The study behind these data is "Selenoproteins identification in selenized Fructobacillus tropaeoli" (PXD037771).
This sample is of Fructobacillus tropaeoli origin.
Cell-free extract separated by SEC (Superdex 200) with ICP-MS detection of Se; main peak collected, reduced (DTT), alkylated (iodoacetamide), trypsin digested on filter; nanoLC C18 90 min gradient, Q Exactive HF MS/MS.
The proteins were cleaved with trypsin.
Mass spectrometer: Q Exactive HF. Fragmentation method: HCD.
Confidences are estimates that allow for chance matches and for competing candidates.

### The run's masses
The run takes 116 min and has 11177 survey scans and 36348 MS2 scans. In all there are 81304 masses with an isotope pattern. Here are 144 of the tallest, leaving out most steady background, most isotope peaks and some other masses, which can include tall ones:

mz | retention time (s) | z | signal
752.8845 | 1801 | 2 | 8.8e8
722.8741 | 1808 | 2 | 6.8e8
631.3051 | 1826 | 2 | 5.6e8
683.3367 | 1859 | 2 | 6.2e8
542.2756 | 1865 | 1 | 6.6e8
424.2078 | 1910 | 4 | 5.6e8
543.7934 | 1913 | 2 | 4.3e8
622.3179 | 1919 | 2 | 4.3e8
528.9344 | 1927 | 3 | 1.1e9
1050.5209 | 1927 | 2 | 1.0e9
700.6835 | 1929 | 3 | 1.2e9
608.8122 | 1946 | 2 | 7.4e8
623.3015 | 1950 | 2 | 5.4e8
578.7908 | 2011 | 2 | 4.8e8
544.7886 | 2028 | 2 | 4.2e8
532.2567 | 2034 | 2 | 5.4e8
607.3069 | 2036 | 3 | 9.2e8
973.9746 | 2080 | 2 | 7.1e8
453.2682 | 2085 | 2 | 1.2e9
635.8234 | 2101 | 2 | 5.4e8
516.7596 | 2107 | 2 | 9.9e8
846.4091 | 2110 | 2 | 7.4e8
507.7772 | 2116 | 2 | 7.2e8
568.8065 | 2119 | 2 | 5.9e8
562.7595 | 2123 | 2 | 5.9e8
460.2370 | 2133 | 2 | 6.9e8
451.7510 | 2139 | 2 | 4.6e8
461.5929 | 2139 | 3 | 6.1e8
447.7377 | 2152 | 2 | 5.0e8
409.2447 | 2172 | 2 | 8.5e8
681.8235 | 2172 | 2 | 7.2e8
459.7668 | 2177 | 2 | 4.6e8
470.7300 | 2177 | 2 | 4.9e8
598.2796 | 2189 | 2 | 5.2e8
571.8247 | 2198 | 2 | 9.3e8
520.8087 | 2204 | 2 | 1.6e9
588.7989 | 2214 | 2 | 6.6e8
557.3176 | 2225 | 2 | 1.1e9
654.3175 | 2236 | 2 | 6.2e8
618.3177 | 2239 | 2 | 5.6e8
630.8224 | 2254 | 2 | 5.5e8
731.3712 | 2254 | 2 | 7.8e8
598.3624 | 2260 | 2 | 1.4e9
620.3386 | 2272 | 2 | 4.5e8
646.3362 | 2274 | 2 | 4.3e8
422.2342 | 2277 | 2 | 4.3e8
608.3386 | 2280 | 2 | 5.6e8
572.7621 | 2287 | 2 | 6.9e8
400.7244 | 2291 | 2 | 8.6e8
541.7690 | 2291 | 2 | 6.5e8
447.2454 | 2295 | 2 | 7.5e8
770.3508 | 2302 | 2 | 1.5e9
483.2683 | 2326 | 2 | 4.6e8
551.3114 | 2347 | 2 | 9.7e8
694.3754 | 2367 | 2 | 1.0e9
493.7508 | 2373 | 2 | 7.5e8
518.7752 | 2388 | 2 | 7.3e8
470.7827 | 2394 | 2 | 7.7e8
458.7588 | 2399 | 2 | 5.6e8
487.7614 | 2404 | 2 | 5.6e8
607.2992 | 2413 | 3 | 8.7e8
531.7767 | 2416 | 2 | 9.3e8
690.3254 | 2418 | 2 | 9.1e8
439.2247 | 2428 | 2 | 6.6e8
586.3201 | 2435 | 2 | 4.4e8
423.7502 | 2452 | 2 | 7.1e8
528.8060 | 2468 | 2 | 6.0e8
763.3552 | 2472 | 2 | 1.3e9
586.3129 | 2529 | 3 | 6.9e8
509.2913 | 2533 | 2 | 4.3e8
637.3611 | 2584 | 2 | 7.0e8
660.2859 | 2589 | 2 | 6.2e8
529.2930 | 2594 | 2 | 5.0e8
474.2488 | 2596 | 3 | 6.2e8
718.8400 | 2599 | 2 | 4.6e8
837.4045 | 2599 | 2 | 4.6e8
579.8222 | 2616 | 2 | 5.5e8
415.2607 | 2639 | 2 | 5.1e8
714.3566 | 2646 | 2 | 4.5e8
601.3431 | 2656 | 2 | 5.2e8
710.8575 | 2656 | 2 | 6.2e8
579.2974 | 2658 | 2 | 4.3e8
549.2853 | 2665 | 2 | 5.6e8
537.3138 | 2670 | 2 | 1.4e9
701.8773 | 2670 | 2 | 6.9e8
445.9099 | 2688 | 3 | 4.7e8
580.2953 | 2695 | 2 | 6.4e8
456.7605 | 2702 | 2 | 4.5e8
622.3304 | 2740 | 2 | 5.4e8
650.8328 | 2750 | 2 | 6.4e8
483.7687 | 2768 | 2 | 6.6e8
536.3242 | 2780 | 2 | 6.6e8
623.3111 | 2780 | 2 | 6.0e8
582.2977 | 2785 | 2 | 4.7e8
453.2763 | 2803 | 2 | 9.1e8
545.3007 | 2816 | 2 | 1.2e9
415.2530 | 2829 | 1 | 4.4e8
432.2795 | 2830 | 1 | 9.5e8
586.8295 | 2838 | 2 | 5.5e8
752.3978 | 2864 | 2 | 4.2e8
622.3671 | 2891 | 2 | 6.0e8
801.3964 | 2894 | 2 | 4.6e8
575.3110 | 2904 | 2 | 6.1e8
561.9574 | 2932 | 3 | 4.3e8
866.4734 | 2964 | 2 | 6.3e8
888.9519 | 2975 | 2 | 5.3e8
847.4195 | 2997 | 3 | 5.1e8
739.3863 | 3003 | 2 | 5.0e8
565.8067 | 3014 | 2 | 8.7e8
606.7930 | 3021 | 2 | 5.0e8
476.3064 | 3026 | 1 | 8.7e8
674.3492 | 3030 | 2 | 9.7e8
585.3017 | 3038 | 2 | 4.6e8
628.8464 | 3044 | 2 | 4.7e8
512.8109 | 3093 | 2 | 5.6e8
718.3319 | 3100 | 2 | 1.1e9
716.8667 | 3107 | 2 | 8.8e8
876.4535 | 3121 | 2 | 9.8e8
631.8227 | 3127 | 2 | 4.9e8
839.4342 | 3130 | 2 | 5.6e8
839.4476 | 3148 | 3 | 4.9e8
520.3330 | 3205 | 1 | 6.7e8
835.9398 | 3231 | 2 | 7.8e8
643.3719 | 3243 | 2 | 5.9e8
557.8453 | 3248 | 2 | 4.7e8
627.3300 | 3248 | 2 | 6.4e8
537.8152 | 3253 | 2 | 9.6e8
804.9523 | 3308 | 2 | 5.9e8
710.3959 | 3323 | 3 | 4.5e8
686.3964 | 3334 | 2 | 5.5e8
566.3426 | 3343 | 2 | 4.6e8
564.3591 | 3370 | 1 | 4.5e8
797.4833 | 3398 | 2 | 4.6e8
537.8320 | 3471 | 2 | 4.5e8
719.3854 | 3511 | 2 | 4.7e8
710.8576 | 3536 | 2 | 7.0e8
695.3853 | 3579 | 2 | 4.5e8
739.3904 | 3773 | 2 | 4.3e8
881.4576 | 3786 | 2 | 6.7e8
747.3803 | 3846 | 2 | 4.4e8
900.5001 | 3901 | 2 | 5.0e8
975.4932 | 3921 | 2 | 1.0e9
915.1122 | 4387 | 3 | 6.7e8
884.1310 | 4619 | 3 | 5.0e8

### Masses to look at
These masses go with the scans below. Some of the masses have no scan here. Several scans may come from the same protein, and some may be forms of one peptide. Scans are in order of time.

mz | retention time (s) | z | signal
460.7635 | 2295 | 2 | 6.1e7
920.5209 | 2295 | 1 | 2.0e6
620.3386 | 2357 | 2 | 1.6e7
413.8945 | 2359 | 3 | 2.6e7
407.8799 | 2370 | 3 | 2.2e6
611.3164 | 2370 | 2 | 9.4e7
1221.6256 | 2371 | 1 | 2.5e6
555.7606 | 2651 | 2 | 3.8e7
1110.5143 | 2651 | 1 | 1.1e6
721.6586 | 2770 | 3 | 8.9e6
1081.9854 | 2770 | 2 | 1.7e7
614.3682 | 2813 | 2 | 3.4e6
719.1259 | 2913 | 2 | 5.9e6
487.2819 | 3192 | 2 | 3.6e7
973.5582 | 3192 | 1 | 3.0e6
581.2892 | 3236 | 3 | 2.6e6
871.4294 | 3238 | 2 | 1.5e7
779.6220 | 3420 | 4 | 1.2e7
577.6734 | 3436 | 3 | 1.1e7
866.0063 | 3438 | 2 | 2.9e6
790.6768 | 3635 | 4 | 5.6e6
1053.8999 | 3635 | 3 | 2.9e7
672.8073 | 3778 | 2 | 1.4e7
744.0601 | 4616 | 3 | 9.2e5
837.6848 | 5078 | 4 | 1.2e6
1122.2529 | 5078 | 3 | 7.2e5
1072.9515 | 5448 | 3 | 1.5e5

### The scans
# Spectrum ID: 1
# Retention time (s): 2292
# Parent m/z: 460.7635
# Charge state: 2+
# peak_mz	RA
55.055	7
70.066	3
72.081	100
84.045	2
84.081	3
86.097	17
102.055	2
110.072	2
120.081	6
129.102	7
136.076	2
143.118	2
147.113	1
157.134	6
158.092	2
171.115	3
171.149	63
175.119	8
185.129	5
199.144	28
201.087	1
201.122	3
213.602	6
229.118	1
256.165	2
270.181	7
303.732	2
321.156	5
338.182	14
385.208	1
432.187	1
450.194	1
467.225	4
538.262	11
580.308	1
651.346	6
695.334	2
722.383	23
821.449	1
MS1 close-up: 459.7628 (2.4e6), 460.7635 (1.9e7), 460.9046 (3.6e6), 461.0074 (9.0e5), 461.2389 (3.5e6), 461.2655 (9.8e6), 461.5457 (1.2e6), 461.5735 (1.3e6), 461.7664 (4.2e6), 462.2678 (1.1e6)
Fragment ions:
immonium V: 72.081
a2: 171.149
b2: 199.144
y6: 722.383
immonium L/I: 86.097
y2: 338.182
y4: 538.262
y1: 175.119
b3: 270.181
y5: 651.346
AL-CO internal: 157.134
y2-NH3: 321.156
AL internal: 185.129
y3: 467.225
VA internal: 171.115
immonium E: 102.055
y1-NH3: 158.092
immonium Y: 136.076
VA-CO internal: 143.118
ALA internal: 256.165
immonium E-H2O: 84.045
y7: 821.449
AE internal: 201.087
ALAE internal: 385.208
y3-NH3: 450.194
Proposed sequence: VVALAEYR (0.99)

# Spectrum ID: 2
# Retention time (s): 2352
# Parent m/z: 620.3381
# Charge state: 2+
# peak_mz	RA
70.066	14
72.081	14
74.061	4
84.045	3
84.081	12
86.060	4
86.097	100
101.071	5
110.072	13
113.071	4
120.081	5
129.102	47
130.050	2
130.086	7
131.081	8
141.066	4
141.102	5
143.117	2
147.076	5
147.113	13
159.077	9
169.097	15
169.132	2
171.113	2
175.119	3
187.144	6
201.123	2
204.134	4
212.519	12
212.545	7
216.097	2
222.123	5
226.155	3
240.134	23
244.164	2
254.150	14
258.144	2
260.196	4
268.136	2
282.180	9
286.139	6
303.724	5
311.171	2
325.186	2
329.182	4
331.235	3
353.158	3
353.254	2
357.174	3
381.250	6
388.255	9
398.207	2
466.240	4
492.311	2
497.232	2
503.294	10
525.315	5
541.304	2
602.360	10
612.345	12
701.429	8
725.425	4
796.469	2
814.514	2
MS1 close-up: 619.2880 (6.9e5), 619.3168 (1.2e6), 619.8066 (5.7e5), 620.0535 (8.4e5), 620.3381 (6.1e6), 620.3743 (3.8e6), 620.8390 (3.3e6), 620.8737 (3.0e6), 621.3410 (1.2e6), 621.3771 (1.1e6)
Fragment ions:
immonium L/I: 86.097
y1-H2O: 129.102
b3-H2O: 254.150
immonium H: 110.072
y1: 147.113
immonium K-NH3: 84.081
y6: 612.345
b2: 159.077
y4: 388.255
a2: 131.081
y1-NH3: 130.086
LGD internal: 286.139
y5: 525.315
b4: 329.182
immonium T: 74.061
b2-H2O: 141.066
y7: 725.425
y2: 260.196
y3: 331.235
SHGA internal: 353.158
LG internal: 171.113
a3: 244.164
b4-H2O: 311.171
b6-H2O: 497.232
y11²⁺: 541.304
IS internal: 201.123
y8: 796.469
LG-CO internal: 143.117
Proposed sequence: GTLGDAISHGALK (0.99)

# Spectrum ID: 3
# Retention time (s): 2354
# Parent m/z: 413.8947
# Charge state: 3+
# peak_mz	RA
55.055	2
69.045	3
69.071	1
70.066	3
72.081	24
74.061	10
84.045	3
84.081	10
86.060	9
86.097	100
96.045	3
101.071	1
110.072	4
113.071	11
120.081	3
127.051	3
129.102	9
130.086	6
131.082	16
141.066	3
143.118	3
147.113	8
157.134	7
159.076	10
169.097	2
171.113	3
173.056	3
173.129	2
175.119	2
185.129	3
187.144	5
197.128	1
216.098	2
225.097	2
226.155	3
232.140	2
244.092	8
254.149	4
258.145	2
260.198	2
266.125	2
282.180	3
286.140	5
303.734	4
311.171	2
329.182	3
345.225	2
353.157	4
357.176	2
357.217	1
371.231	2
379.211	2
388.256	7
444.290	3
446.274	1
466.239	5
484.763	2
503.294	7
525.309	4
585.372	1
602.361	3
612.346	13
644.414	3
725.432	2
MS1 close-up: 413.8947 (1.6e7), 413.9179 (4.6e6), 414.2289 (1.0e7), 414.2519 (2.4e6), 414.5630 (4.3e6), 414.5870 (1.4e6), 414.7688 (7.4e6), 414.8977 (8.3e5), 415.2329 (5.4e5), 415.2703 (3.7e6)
The same neutral mass as scan 2, at another charge and at about the same time. Recurring here: scan 2's b2, b4, y1, y2, y4, y5, y6 and y7.
Fragment ions:
immonium L/I: 86.097
a2: 131.082
y6: 612.346
b2: 159.076
y1²⁺: 74.061
immonium K-NH3: 84.081
y1-H2O: 129.102
y1: 147.113
GDA internal: 244.092
y4: 388.256
AI-CO internal: 157.134
y1-NH3: 130.086
LGD internal: 286.140
immonium H: 110.072
b3-H2O: 254.149
y5: 525.309
SHGA internal: 353.157
b2-H2O: 141.066
LG internal: 171.113
AI internal: 185.129
b4: 329.182
LG-CO internal: 143.118
GD internal: 173.056
LGDA internal: 357.176
y7: 725.432
b4-H2O: 311.171
y4-NH3: 371.231
SH internal: 225.097
HGAL internal: 379.211
y2: 260.198
HGA internal: 266.125
y10²⁺: 484.763
Proposed sequence: GTLGDAISHGALK (0.99)

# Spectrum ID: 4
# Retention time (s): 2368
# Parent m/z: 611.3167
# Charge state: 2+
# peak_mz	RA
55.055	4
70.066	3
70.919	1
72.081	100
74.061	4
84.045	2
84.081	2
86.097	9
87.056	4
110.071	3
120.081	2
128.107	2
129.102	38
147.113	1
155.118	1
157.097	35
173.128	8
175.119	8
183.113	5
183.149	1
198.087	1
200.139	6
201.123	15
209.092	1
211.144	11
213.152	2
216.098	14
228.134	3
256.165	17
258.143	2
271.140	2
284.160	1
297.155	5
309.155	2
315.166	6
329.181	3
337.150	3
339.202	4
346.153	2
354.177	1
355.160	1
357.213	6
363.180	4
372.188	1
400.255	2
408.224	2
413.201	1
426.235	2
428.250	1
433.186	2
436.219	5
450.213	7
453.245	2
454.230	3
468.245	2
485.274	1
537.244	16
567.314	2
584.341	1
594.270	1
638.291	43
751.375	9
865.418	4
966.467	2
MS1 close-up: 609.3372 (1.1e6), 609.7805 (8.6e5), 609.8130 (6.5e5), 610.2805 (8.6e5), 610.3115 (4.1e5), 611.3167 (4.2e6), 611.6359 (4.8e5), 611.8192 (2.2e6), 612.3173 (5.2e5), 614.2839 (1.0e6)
Fragment ions:
immonium V: 72.081
y6: 638.291
a2: 129.102
b2: 157.097
b3: 256.165
y5: 537.244
VT internal: 201.123
TN internal: 216.098
y7: 751.375
immonium L/I: 86.097
VT-CO internal: 173.128
y1: 175.119
y4: 450.213
b4: 357.213
NI-CO internal: 200.139
VTN internal: 315.166
VT-H2O internal: 183.113
VTN-H2O internal: 297.155
y3: 363.180
immonium T: 74.061
b4-H2O: 339.202
immonium N: 87.056
y8: 865.418
NI internal: 228.134
TNI internal: 329.181
b5-NH3: 454.230
b6-NH3: 567.314
y9: 966.467
y3-NH3: 346.153
y4-NH3: 433.186
b5-H2O: 453.245
VTNI internal: 428.250
b6: 584.341
TN-H2O internal: 198.087
Proposed sequence: GVVTNITSSGMR (0.99)

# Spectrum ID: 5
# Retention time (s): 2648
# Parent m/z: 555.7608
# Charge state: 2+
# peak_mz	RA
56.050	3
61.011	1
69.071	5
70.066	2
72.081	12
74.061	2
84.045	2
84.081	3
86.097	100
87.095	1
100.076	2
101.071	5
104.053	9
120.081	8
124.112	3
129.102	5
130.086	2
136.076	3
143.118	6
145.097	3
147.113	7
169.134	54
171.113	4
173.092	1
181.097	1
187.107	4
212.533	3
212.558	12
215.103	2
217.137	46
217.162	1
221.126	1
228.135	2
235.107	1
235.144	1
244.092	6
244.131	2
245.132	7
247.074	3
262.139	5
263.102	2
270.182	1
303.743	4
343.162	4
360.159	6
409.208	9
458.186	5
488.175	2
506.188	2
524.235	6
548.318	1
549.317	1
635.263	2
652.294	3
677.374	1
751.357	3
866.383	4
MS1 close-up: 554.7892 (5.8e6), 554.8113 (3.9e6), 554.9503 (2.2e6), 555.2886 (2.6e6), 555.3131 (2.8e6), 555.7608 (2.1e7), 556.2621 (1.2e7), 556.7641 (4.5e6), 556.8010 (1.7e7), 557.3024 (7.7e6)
Fragment ions:
immonium L/I: 86.097
a2: 217.137
immonium V: 72.081
immonium M: 104.053
y3: 409.208
immonium F: 120.081
y1: 147.113
b2: 245.132
y4: 524.235
QD internal: 244.092
b3: 360.159
immonium Q: 101.071
y1-H2O: 129.102
DVQD internal: 458.186
y2: 262.139
DV-CO internal: 187.107
DVQ internal: 343.162
y7: 866.383
immonium K-NH3: 84.081
MD internal: 247.074
y6: 751.357
y5: 652.294
y1-NH3: 130.086
immonium Q-NH3: 84.045
DV internal: 215.103
VQ internal: 228.135
y5-NH3: 635.263
DF internal: 263.102
QDFD internal: 506.188
y2-H2O: 244.131
DF-CO internal: 235.107
Proposed sequence: IMDVQDFDK (0.99)

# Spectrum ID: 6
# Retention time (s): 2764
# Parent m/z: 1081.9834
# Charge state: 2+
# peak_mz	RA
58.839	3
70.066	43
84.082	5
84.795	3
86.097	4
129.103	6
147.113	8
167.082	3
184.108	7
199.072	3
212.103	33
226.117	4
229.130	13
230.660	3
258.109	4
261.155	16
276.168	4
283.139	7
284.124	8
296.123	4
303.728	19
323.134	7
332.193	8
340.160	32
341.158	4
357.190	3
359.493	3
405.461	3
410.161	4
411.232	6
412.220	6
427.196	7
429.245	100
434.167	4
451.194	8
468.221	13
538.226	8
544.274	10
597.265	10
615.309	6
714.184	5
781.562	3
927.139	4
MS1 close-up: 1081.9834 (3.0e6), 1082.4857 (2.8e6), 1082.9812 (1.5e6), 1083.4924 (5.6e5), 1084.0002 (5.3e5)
Fragment ions:
y4: 429.245
immonium P: 70.066
PN internal: 212.103
PNQ internal: 340.160
y2: 261.155
PNQQ internal: 468.221
y5: 544.274
PNQQE internal: 597.265
y3: 332.193
b5-H2O: 538.226
ADP internal: 284.124
y1: 147.113
PAN internal: 283.139
PN-CO internal: 184.108
SPNQ internal: 427.196
y4-NH3: 412.220
y1-H2O: 129.103
y4-H2O: 411.232
y6: 615.309
immonium K-NH3: 84.082
immonium L/I: 86.097
QE internal: 258.109
b3-H2O: 296.123
b2-H2O: 199.072
Proposed sequence: ESPNQQEIDASWYADPANK (0.90)

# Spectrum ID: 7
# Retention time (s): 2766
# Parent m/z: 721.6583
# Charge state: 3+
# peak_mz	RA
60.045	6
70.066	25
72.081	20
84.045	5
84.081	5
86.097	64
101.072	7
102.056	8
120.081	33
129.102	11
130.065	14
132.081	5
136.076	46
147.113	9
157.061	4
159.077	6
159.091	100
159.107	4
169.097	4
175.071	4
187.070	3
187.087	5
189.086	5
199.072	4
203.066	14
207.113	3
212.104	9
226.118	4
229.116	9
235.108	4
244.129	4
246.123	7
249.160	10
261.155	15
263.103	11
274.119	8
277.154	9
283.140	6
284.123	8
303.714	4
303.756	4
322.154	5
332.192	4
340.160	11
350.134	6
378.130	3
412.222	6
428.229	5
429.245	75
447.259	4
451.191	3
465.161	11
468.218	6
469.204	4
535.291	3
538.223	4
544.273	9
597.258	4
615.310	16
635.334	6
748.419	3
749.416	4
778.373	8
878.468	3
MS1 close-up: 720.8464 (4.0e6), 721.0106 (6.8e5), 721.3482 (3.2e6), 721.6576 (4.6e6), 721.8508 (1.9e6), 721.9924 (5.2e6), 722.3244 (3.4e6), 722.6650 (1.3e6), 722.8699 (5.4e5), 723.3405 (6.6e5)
The same neutral mass as scan 6, in a different charge state and at about the same time. The peaks in common include that scan's y1, y2, y3, y4, y5 and y6.
Fragment ions:
immonium W: 159.091
y4: 429.245
immonium L/I: 86.097
immonium Y: 136.076
immonium P: 70.066
y6: 615.310
y2: 261.155
y1-H2O: 129.102
PNQ internal: 340.160
y5: 544.273
ID internal: 229.116
y1: 147.113
PN internal: 212.104
ADP internal: 284.123
y7: 778.373
SW internal: 274.119
a1: 102.056
immonium Q: 101.072
SW-CO internal: 246.123
PAN internal: 283.140
y4-NH3: 412.222
immonium S: 60.045
PNQQ internal: 468.218
AS internal: 159.077
immonium E-H2O: 84.045
a2: 189.086
immonium K-NH3: 84.081
YA internal: 235.108
y3: 332.192
b2-H2O: 199.072
y2-NH3: 244.129
b5-H2O: 538.223
PNQQE internal: 597.258
PA internal: 169.097
YA-CO internal: 207.113
DA internal: 187.070
Proposed sequence: ESPNQQEIDASWYADPANK (0.90)
Probably co-isolated: SDFDVELTSAGTAK (2+), giving b2 203.066, b3 350.134, y5 447.259, b4 465.161, y7 635.334, y8 748.419

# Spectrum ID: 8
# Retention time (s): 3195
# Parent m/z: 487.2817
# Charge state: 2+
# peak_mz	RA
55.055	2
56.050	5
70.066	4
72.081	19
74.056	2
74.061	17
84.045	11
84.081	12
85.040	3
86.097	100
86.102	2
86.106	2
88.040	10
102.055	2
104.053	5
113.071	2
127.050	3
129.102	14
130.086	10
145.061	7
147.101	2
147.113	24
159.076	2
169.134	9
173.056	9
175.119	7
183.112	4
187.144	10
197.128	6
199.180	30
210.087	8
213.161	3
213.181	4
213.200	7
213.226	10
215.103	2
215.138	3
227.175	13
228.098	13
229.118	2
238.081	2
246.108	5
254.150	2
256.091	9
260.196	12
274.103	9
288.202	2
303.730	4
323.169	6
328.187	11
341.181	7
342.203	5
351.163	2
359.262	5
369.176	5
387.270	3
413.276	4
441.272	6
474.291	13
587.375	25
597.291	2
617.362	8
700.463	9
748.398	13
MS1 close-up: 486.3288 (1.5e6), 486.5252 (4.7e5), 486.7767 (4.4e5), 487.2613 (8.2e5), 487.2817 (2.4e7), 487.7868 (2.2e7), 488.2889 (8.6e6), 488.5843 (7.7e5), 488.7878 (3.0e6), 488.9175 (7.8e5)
Fragment ions:
immonium L/I: 86.097
LI-CO internal: 199.180
y5: 587.375
y1: 147.113
immonium V: 72.081
immonium T: 74.061
y1-H2O: 129.102
LI internal: 227.175
y4: 474.291
immonium K-NH3: 84.081
y2: 260.196
IDV internal: 328.187
TL-CO internal: 187.144
y1-NH3: 130.086
a1: 88.040
b2: 173.056
b3-H2O: 256.091
b3: 274.103
y6: 700.463
a2: 145.061
LIDV internal: 441.272
TL-H2O internal: 197.128
a3: 246.108
LID internal: 342.203
y3: 359.262
b4-H2O: 369.176
TL internal: 215.138
VI internal: 213.161
ID internal: 229.118
DV internal: 215.103
b6-H2O: 597.291
GT internal: 159.076
Proposed sequence: DGTLIDVIK (0.99)

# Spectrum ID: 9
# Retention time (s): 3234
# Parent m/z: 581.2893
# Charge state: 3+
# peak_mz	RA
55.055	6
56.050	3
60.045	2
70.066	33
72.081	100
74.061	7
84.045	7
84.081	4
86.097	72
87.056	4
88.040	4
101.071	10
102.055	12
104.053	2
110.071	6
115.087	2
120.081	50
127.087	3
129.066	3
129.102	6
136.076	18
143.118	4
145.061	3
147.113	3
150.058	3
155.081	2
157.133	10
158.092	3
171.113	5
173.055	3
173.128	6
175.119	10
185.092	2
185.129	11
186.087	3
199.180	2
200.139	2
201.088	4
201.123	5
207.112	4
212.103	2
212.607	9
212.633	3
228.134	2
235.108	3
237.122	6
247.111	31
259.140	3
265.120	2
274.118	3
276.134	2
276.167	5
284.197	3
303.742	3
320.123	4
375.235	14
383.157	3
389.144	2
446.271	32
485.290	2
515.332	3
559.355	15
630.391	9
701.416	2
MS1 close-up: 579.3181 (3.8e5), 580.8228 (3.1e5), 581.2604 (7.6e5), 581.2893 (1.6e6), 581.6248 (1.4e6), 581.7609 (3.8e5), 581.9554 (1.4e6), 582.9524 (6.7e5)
Fragment ions:
immonium V: 72.081
immonium L/I: 86.097
immonium F: 120.081
y4: 446.271
y5: 559.355
y3: 375.235
AL internal: 185.129
immonium Q: 101.071
AL-CO internal: 157.133
y1: 175.119
y6: 630.391
immonium T: 74.061
immonium Q-NH3: 84.045
VT-CO internal: 173.128
VT internal: 201.123
y2: 276.167
AV internal: 171.113
FS-CO internal: 207.112
AV-CO internal: 143.118
b3: 320.123
a1: 88.040
b2: 173.055
y2-NH3: 259.140
GA internal: 129.066
FS internal: 235.108
y1-NH3: 158.092
LAV internal: 284.197
a2: 145.061
GGA internal: 186.087
immonium S: 60.045
b4-H2O: 389.144
FQ internal: 276.134
Proposed sequence: DGFSFQTGSGGAALAVTR (0.90)

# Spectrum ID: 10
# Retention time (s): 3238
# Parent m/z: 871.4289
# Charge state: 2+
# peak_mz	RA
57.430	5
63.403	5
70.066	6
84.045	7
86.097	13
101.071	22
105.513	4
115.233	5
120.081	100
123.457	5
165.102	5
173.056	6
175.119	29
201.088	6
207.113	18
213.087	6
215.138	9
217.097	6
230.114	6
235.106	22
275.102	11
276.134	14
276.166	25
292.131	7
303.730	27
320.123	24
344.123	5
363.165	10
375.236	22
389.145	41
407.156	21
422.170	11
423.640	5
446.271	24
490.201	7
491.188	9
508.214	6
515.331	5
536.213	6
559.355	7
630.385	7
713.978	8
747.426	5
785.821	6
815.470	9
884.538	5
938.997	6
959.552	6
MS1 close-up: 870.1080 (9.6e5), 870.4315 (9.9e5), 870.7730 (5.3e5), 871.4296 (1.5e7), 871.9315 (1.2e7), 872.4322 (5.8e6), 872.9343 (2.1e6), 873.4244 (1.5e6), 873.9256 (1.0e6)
Same neutral mass as scan 9, at another charge and at about the same time. The peaks in common include that scan's b2, b3, y1, y2, y3, y4, y5 and y6.
Fragment ions:
immonium F: 120.081
b4-H2O: 389.145
y1: 175.119
y2: 276.166
y4: 446.271
b3: 320.123
immonium Q: 101.071
y3: 375.236
FS internal: 235.106
b4: 407.156
FS-CO internal: 207.113
FQ internal: 276.134
immonium L/I: 86.097
SFQ internal: 363.165
y9: 815.470
immonium Q-NH3: 84.045
y5: 559.355
y6: 630.385
a3: 292.131
QT internal: 230.114
b5-H2O: 536.213
FS-H2O internal: 217.097
b2: 173.056
Proposed sequence: DGFSFQTGSGGAALAVTR (0.99)

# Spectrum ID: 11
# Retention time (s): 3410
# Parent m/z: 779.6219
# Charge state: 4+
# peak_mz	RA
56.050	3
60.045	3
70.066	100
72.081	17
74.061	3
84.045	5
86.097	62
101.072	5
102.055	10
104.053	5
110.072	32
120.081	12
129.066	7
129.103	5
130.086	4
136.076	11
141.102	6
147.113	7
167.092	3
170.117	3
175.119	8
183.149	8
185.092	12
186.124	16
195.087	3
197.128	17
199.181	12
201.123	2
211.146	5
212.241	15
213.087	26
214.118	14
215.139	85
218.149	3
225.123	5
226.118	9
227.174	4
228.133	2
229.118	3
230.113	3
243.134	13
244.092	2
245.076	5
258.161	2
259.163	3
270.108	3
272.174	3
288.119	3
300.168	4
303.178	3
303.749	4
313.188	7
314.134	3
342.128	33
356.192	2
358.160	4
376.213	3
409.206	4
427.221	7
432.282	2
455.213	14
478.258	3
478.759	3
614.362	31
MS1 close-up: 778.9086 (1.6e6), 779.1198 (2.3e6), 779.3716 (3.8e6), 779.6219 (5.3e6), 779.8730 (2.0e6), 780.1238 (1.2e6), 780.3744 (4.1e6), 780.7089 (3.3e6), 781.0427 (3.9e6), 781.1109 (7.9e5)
Fragment ions:
immonium P: 70.066
a2: 215.139
immonium L/I: 86.097
PDE internal: 342.128
immonium H: 110.072
y5: 614.362
PD internal: 213.087
immonium V: 72.081
b4: 455.213
b2: 243.134
PD-CO internal: 185.092
immonium F: 120.081
IL-CO internal: 199.181
immonium Y: 136.076
a1: 102.055
y1: 175.119
IP-CO internal: 183.149
a4: 427.221
b2-H2O: 225.123
immonium E-H2O: 84.045
IP internal: 211.146
DE internal: 245.076
immonium Q: 101.072
DEI internal: 358.160
IL internal: 227.174
y6²⁺: 376.213
y2: 303.178
GH internal: 195.087
LD internal: 229.118
immonium S: 60.045
GH-CO internal: 167.092
y8²⁺ 13C: 478.759
y8²⁺: 478.258
immonium T: 74.061
LD-CO internal: 201.123
DQ internal: 244.092
Proposed sequence: EIPDEILDQYHDGGFQSVN[Deamidated]FGHPTIQR at M+2 (0.35); alternatively EIPDEILDQ[Deamidated]YHDGGFQSVNFGHPTIQR at M+2 (0.15); alternatively EIPDEILDQYHDGGFQ[Deamidated]SVNFGHPTIQR at M+2 (0.15); alternatively something else (0.35)

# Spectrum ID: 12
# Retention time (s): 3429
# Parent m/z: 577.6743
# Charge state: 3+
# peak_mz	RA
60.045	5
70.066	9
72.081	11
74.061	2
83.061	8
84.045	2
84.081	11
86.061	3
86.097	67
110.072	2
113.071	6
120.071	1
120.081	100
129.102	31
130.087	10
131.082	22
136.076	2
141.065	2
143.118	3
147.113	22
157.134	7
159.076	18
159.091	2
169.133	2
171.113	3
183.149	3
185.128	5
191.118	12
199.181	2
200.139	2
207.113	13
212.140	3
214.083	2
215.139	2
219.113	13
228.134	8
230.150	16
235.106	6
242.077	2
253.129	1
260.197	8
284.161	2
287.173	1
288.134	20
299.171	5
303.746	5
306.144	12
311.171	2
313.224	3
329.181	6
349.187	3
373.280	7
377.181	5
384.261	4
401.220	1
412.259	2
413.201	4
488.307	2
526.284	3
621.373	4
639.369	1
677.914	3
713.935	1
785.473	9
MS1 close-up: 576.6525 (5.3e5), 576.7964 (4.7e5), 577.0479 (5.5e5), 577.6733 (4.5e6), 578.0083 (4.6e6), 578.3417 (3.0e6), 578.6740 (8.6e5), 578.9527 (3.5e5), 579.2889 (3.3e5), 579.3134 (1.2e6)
Fragment ions:
immonium F: 120.081
immonium L/I: 86.097
y1-H2O: 129.102
a2: 131.082
y1: 147.113
b3-H2O: 288.134
b2: 159.076
TK internal: 230.150
FA internal: 219.113
SF-CO internal: 207.113
b3: 306.144
FA-CO internal: 191.118
immonium K-NH3: 84.081
immonium V: 72.081
y1-NH3: 130.087
immonium P: 70.066
y7: 785.473
y2: 260.197
LGG internal: 228.134
AL-CO internal: 157.134
y3: 373.280
GGIT internal: 329.181
SF internal: 235.106
AL internal: 185.128
immonium S: 60.045
ALGG internal: 299.171
b4: 377.181
y12²⁺: 621.373
PTVD internal: 413.201
LG-CO internal: 143.118
LG internal: 171.113
PTVDL internal: 526.284
a4: 349.187
y13²⁺: 677.914
TK-H2O internal: 212.140
y1²⁺: 74.061
y4: 488.307
b2-H2O: 141.065
IT internal: 215.139
PTVDLL internal: 639.369
Proposed sequence: ASFALGGITKPTVDLLK (0.99)

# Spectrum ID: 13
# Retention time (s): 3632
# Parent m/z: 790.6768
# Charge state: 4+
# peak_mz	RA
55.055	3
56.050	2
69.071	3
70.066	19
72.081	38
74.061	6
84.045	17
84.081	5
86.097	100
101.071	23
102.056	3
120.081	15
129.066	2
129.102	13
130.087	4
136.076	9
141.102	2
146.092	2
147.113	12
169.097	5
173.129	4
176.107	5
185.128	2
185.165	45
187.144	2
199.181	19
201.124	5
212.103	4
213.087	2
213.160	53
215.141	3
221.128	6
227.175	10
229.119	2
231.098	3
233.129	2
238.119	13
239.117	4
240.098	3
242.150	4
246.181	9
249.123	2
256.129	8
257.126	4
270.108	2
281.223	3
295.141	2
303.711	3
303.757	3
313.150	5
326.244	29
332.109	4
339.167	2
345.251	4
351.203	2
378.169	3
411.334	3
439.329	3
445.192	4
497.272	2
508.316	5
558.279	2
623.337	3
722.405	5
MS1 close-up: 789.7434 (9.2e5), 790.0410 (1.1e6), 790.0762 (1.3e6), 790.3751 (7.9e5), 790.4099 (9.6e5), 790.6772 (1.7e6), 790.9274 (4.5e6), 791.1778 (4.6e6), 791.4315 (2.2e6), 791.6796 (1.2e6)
Fragment ions:
immonium L/I: 86.097
b2: 213.160
a2: 185.165
immonium V: 72.081
b3: 326.244
immonium Q: 101.071
immonium P: 70.066
LI-CO internal: 199.181
immonium E-H2O: 84.045
y1-H2O: 129.102
PAS-H2O internal: 238.119
y1: 147.113
LI internal: 227.175
immonium Y: 136.076
y2: 246.181
PAS internal: 256.129
y1²⁺: 74.061
PA internal: 169.097
immonium K-NH3: 84.081
SI internal: 201.124
PNT internal: 313.150
y4: 508.316
y6: 722.405
y1-NH3: 130.087
PN internal: 212.103
TDD internal: 332.109
y3: 345.251
y3²⁺: 173.129
ITDD internal: 445.192
IQ internal: 242.150
QQ internal: 257.126
b4: 439.329
y5: 623.337
a4: 411.334
VDY internal: 378.169
IT internal: 215.141
immonium E: 102.056
TE internal: 231.098
PA-CO internal: 141.102
PNT-H2O internal: 295.141
IT-CO internal: 187.144
PASIQ internal: 497.272
TE-H2O internal: 213.087
DL internal: 229.119
Proposed sequence: LVLITDDLKPYPNTPASIQQTEVDYVVK (0.90)

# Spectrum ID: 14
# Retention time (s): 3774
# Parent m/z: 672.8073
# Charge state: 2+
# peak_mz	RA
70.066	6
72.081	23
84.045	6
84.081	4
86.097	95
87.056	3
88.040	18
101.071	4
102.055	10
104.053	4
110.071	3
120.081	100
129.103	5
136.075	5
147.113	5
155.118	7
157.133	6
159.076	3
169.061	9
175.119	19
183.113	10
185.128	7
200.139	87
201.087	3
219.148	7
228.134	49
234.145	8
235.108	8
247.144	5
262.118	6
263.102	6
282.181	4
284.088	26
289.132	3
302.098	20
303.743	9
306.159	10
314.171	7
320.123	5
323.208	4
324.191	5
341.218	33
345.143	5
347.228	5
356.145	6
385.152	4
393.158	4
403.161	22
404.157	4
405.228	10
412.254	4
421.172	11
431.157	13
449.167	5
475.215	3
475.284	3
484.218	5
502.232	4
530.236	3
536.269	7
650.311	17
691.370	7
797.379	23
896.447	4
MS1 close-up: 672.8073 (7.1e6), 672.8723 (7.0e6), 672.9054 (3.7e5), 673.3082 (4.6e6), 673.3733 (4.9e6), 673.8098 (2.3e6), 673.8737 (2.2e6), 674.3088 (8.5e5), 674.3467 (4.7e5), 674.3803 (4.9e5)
Fragment ions:
immonium F: 120.081
b3-H2O: 284.088
immonium V: 72.081
y6: 797.379
b3: 302.098
y1: 175.119
immonium D: 88.040
y5: 650.311
b4-H2O: 431.157
a4: 421.172
a1: 102.055
y2: 306.159
y3: 405.228
b2-H2O: 169.061
y4: 536.269
immonium E-H2O: 84.045
b4: 449.167
GDF internal: 320.123
FNM internal: 393.158
immonium M: 104.053
y7: 896.447
immonium N: 87.056
y2-NH3: 289.132
a2: 159.076
Proposed sequence: EGDFVFNMVMR (0.99)
Probably co-isolated: NLLAELSEQISK (2+), giving y1 147.113, b2 228.134, y2 234.145, b3 341.218, y3 347.228, b4 412.254, y4 475.284

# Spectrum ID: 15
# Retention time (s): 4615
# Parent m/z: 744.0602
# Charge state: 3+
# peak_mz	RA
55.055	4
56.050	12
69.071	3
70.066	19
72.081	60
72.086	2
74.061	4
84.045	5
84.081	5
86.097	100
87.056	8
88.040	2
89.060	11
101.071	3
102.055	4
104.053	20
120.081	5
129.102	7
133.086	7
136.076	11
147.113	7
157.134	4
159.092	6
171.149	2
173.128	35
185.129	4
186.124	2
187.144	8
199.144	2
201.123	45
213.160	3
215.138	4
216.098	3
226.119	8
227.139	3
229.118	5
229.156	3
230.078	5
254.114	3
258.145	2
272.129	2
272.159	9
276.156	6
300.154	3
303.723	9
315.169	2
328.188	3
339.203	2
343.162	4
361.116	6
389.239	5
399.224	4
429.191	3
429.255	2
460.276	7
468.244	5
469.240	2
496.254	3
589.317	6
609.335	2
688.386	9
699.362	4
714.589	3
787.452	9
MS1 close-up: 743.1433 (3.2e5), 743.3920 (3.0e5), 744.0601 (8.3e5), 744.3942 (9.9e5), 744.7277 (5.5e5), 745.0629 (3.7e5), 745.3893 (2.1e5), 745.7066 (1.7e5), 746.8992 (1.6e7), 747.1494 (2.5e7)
Fragment ions:
immonium L/I: 86.097
immonium V: 72.081
b2: 201.123
a2: 173.128
immonium M: 104.053
immonium P: 70.066
y6: 688.386
b3: 272.159
y7: 787.452
immonium N: 87.056
LT-CO internal: 187.144
y1-H2O: 129.102
y1: 147.113
y4: 460.276
MND internal: 361.116
y2: 276.156
y5: 589.317
y3: 389.239
DI internal: 229.118
ND internal: 230.078
immonium K-NH3: 84.081
immonium E-H2O: 84.045
LA internal: 185.129
y1²⁺: 74.061
LT internal: 215.138
immonium E: 102.055
NDI internal: 343.162
LA-CO internal: 157.134
VVEA internal: 399.224
DIV internal: 328.188
VEA internal: 300.154
TN internal: 216.098
IV internal: 213.160
VV internal: 199.144
immonium D: 88.040
VV-CO internal: 171.149
y2-H2O: 258.145
Proposed sequence: SLAPSSLTNVMNDIVVEAIEK (0.90)

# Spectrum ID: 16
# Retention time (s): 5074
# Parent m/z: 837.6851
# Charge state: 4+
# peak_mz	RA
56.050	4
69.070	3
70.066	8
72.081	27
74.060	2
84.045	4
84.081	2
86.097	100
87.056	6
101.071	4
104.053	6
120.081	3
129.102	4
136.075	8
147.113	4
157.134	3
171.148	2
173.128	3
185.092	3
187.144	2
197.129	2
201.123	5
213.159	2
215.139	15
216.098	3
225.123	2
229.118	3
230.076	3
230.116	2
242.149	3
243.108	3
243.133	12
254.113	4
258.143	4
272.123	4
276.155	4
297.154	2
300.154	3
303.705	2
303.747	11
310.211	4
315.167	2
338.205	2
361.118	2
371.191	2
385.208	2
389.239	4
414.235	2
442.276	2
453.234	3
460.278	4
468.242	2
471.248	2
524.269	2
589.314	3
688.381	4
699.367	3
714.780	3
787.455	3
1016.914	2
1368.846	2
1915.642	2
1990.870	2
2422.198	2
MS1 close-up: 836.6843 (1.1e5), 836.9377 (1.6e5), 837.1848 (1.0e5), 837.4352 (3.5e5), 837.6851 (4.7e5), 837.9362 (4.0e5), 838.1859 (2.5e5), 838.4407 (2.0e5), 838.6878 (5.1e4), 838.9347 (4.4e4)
Fragment ions:
immonium L/I: 86.097
immonium V: 72.081
a2: 215.139
b2: 243.133
immonium Y: 136.075
immonium P: 70.066
immonium M: 104.053
immonium N: 87.056
LS internal: 201.123
y6: 688.381
y2: 276.155
PSS internal: 272.123
immonium E-H2O: 84.045
y1: 147.113
y3: 389.239
PSS-H2O internal: 254.113
y4: 460.278
y1-H2O: 129.102
immonium Q: 101.071
y2-H2O: 258.143
y5: 589.314
ID internal: 229.118
b4-H2O: 453.234
QN internal: 243.108
TN internal: 216.098
LS-CO internal: 173.128
PS internal: 185.092
IDA internal: 300.154
ND internal: 230.076
y7: 787.455
b3-H2O: 338.205
NLS-H2O internal: 297.154
b5-H2O: 524.269
PSSL internal: 385.208
IV internal: 213.159
MND internal: 361.118
y1²⁺: 74.060
b2-H2O: 225.123
NLS internal: 315.167
immonium K-NH3: 84.081
b4: 471.248
Proposed sequence: EIIDAGYQNLSLAPSSLTNVMNDIVVEAIEK at M+1 (0.85); alternatively something else (0.15)

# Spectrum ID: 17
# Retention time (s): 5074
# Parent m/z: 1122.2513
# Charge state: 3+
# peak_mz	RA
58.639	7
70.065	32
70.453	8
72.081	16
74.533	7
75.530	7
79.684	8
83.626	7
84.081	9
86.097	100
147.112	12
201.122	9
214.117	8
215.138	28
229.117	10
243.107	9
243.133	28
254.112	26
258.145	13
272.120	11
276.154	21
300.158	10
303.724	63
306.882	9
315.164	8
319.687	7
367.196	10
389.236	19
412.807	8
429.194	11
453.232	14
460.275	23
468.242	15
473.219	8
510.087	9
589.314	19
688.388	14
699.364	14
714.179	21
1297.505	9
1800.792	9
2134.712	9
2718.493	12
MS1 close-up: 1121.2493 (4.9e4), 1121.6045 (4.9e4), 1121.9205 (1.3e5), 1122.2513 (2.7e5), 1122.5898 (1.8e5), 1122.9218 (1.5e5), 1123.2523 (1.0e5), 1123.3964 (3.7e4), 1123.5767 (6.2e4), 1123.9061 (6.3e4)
Fragment ions:
immonium L/I: 86.097
immonium P: 70.065
a2: 215.138
b2: 243.133
y4: 460.275
y2: 276.154
y5: 589.314
y3: 389.236
immonium V: 72.081
y6: 688.388
b4-H2O: 453.232
y2-H2O: 258.145
y1: 147.112
ID internal: 229.117
QN internal: 243.107
LS internal: 201.122
immonium K-NH3: 84.081
NV internal: 214.117
NLS internal: 315.164
Proposed sequence: EIIDAGYQNLSLAPSSLTNVM[Oxidation]NDIVVEAIEK at M+2 (0.50); alternatively something else (0.50)

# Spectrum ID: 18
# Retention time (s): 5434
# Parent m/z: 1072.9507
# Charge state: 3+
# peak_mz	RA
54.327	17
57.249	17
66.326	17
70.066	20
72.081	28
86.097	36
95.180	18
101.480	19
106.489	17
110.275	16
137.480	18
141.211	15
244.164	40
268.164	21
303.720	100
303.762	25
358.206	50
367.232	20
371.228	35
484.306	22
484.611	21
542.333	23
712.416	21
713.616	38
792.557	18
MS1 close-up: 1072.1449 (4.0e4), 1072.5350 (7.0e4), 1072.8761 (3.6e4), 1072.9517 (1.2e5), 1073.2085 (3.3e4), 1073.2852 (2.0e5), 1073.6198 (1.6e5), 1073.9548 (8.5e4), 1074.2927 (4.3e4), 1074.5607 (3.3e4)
Fragment ions:
y3: 358.206
y2: 244.164
immonium L/I: 86.097
ATVV internal: 371.228
immonium V: 72.081
y5: 542.333
b5: 484.306
b3-H2O: 268.164
immonium P: 70.066
b4-H2O: 367.232
Proposed sequence: IATVVPAVTTVITPGDSIDVLVTEIGIAINPK (0.60); alternatively something else (0.40)

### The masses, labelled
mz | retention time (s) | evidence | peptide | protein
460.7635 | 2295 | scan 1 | VVALAEYR | Citrate lyase alpha chain (A0ABN9YJN4)
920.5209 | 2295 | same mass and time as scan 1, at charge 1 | VVALAEYR | Citrate lyase alpha chain (A0ABN9YJN4)
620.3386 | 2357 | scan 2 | GTLGDAISHGALK | Citrate lyase alpha chain (A0ABN9YJN4)
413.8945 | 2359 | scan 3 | GTLGDAISHGALK | Citrate lyase alpha chain (A0ABN9YJN4)
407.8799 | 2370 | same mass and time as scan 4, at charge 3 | GVVTNITSSGMR | Citrate lyase alpha chain (A0ABN9YJN4)
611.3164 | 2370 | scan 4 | GVVTNITSSGMR | Citrate lyase alpha chain (A0ABN9YJN4)
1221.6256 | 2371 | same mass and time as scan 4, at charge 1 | GVVTNITSSGMR | Citrate lyase alpha chain (A0ABN9YJN4)
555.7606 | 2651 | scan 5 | IMDVQDFDK | Citrate lyase alpha chain (A0ABN9YJN4)
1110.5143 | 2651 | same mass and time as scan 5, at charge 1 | IMDVQDFDK | Citrate lyase alpha chain (A0ABN9YJN4)
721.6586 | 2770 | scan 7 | ESPNQQEIDASWYADPANK | Citrate lyase alpha chain (A0ABN9YJN4)
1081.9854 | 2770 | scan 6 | ESPNQQEIDASWYADPANK | Citrate lyase alpha chain (A0ABN9YJN4)
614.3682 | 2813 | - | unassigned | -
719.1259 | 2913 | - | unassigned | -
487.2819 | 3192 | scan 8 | DGTLIDVIK | Citrate lyase alpha chain (A0ABN9YJN4)
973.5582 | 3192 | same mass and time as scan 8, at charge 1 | DGTLIDVIK | Citrate lyase alpha chain (A0ABN9YJN4)
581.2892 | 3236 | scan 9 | DGFSFQTGSGGAALAVTR | Citrate lyase alpha chain (A0ABN9YJN4)
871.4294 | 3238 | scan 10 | DGFSFQTGSGGAALAVTR | Citrate lyase alpha chain (A0ABN9YJN4)
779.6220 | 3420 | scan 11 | EIPDEILDQYHDGGFQSVN[Deamidated]FGHPTIQR at M+2 (only a guess) | Citrate lyase alpha chain (A0ABN9YJN4), if the peptide is right
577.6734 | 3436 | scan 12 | ASFALGGITKPTVDLLK | Citrate lyase alpha chain (A0ABN9YJN4)
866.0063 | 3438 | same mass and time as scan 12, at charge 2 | ASFALGGITKPTVDLLK | Citrate lyase alpha chain (A0ABN9YJN4)
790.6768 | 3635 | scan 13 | LVLITDDLKPYPNTPASIQQTEVDYVVK | Citrate lyase alpha chain (A0ABN9YJN4)
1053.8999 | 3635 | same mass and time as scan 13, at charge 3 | LVLITDDLKPYPNTPASIQQTEVDYVVK | Citrate lyase alpha chain (A0ABN9YJN4)
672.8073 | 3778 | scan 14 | EGDFVFNMVMR | Citrate lyase alpha chain (A0ABN9YJN4)
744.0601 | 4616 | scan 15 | SLAPSSLTNVMNDIVVEAIEK | Citrate lyase alpha chain (A0ABN9YJN4)
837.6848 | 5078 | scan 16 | EIIDAGYQNLSLAPSSLTNVMNDIVVEAIEK at M+1 | Citrate lyase alpha chain (A0ABN9YJN4)
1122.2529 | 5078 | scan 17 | EIIDAGYQNLSLAPSSLTNVM[Oxidation]NDIVVEAIEK at M+2 (uncertain) | Citrate lyase alpha chain (A0ABN9YJN4), if the peptide is right
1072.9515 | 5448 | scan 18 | IATVVPAVTTVITPGDSIDVLVTEIGIAINPK (uncertain) | Citrate lyase alpha chain (A0ABN9YJN4), if the peptide is right

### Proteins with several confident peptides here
- Scans 1, 2, 3, 4, 5, 6, 7, 8, 9, 10, 12, 13, 14, 15 and 16: 12 peptides of Citrate lyase alpha chain (R53137_KAKDMLNK_00189, A0ABN9YJN4). These scans cover residues 74-140, 203-230, 272-289, 302-318, 325-333, 341-359 and 492-508 of its 512 residues. Scans 11, 17 and 18 may belong here too.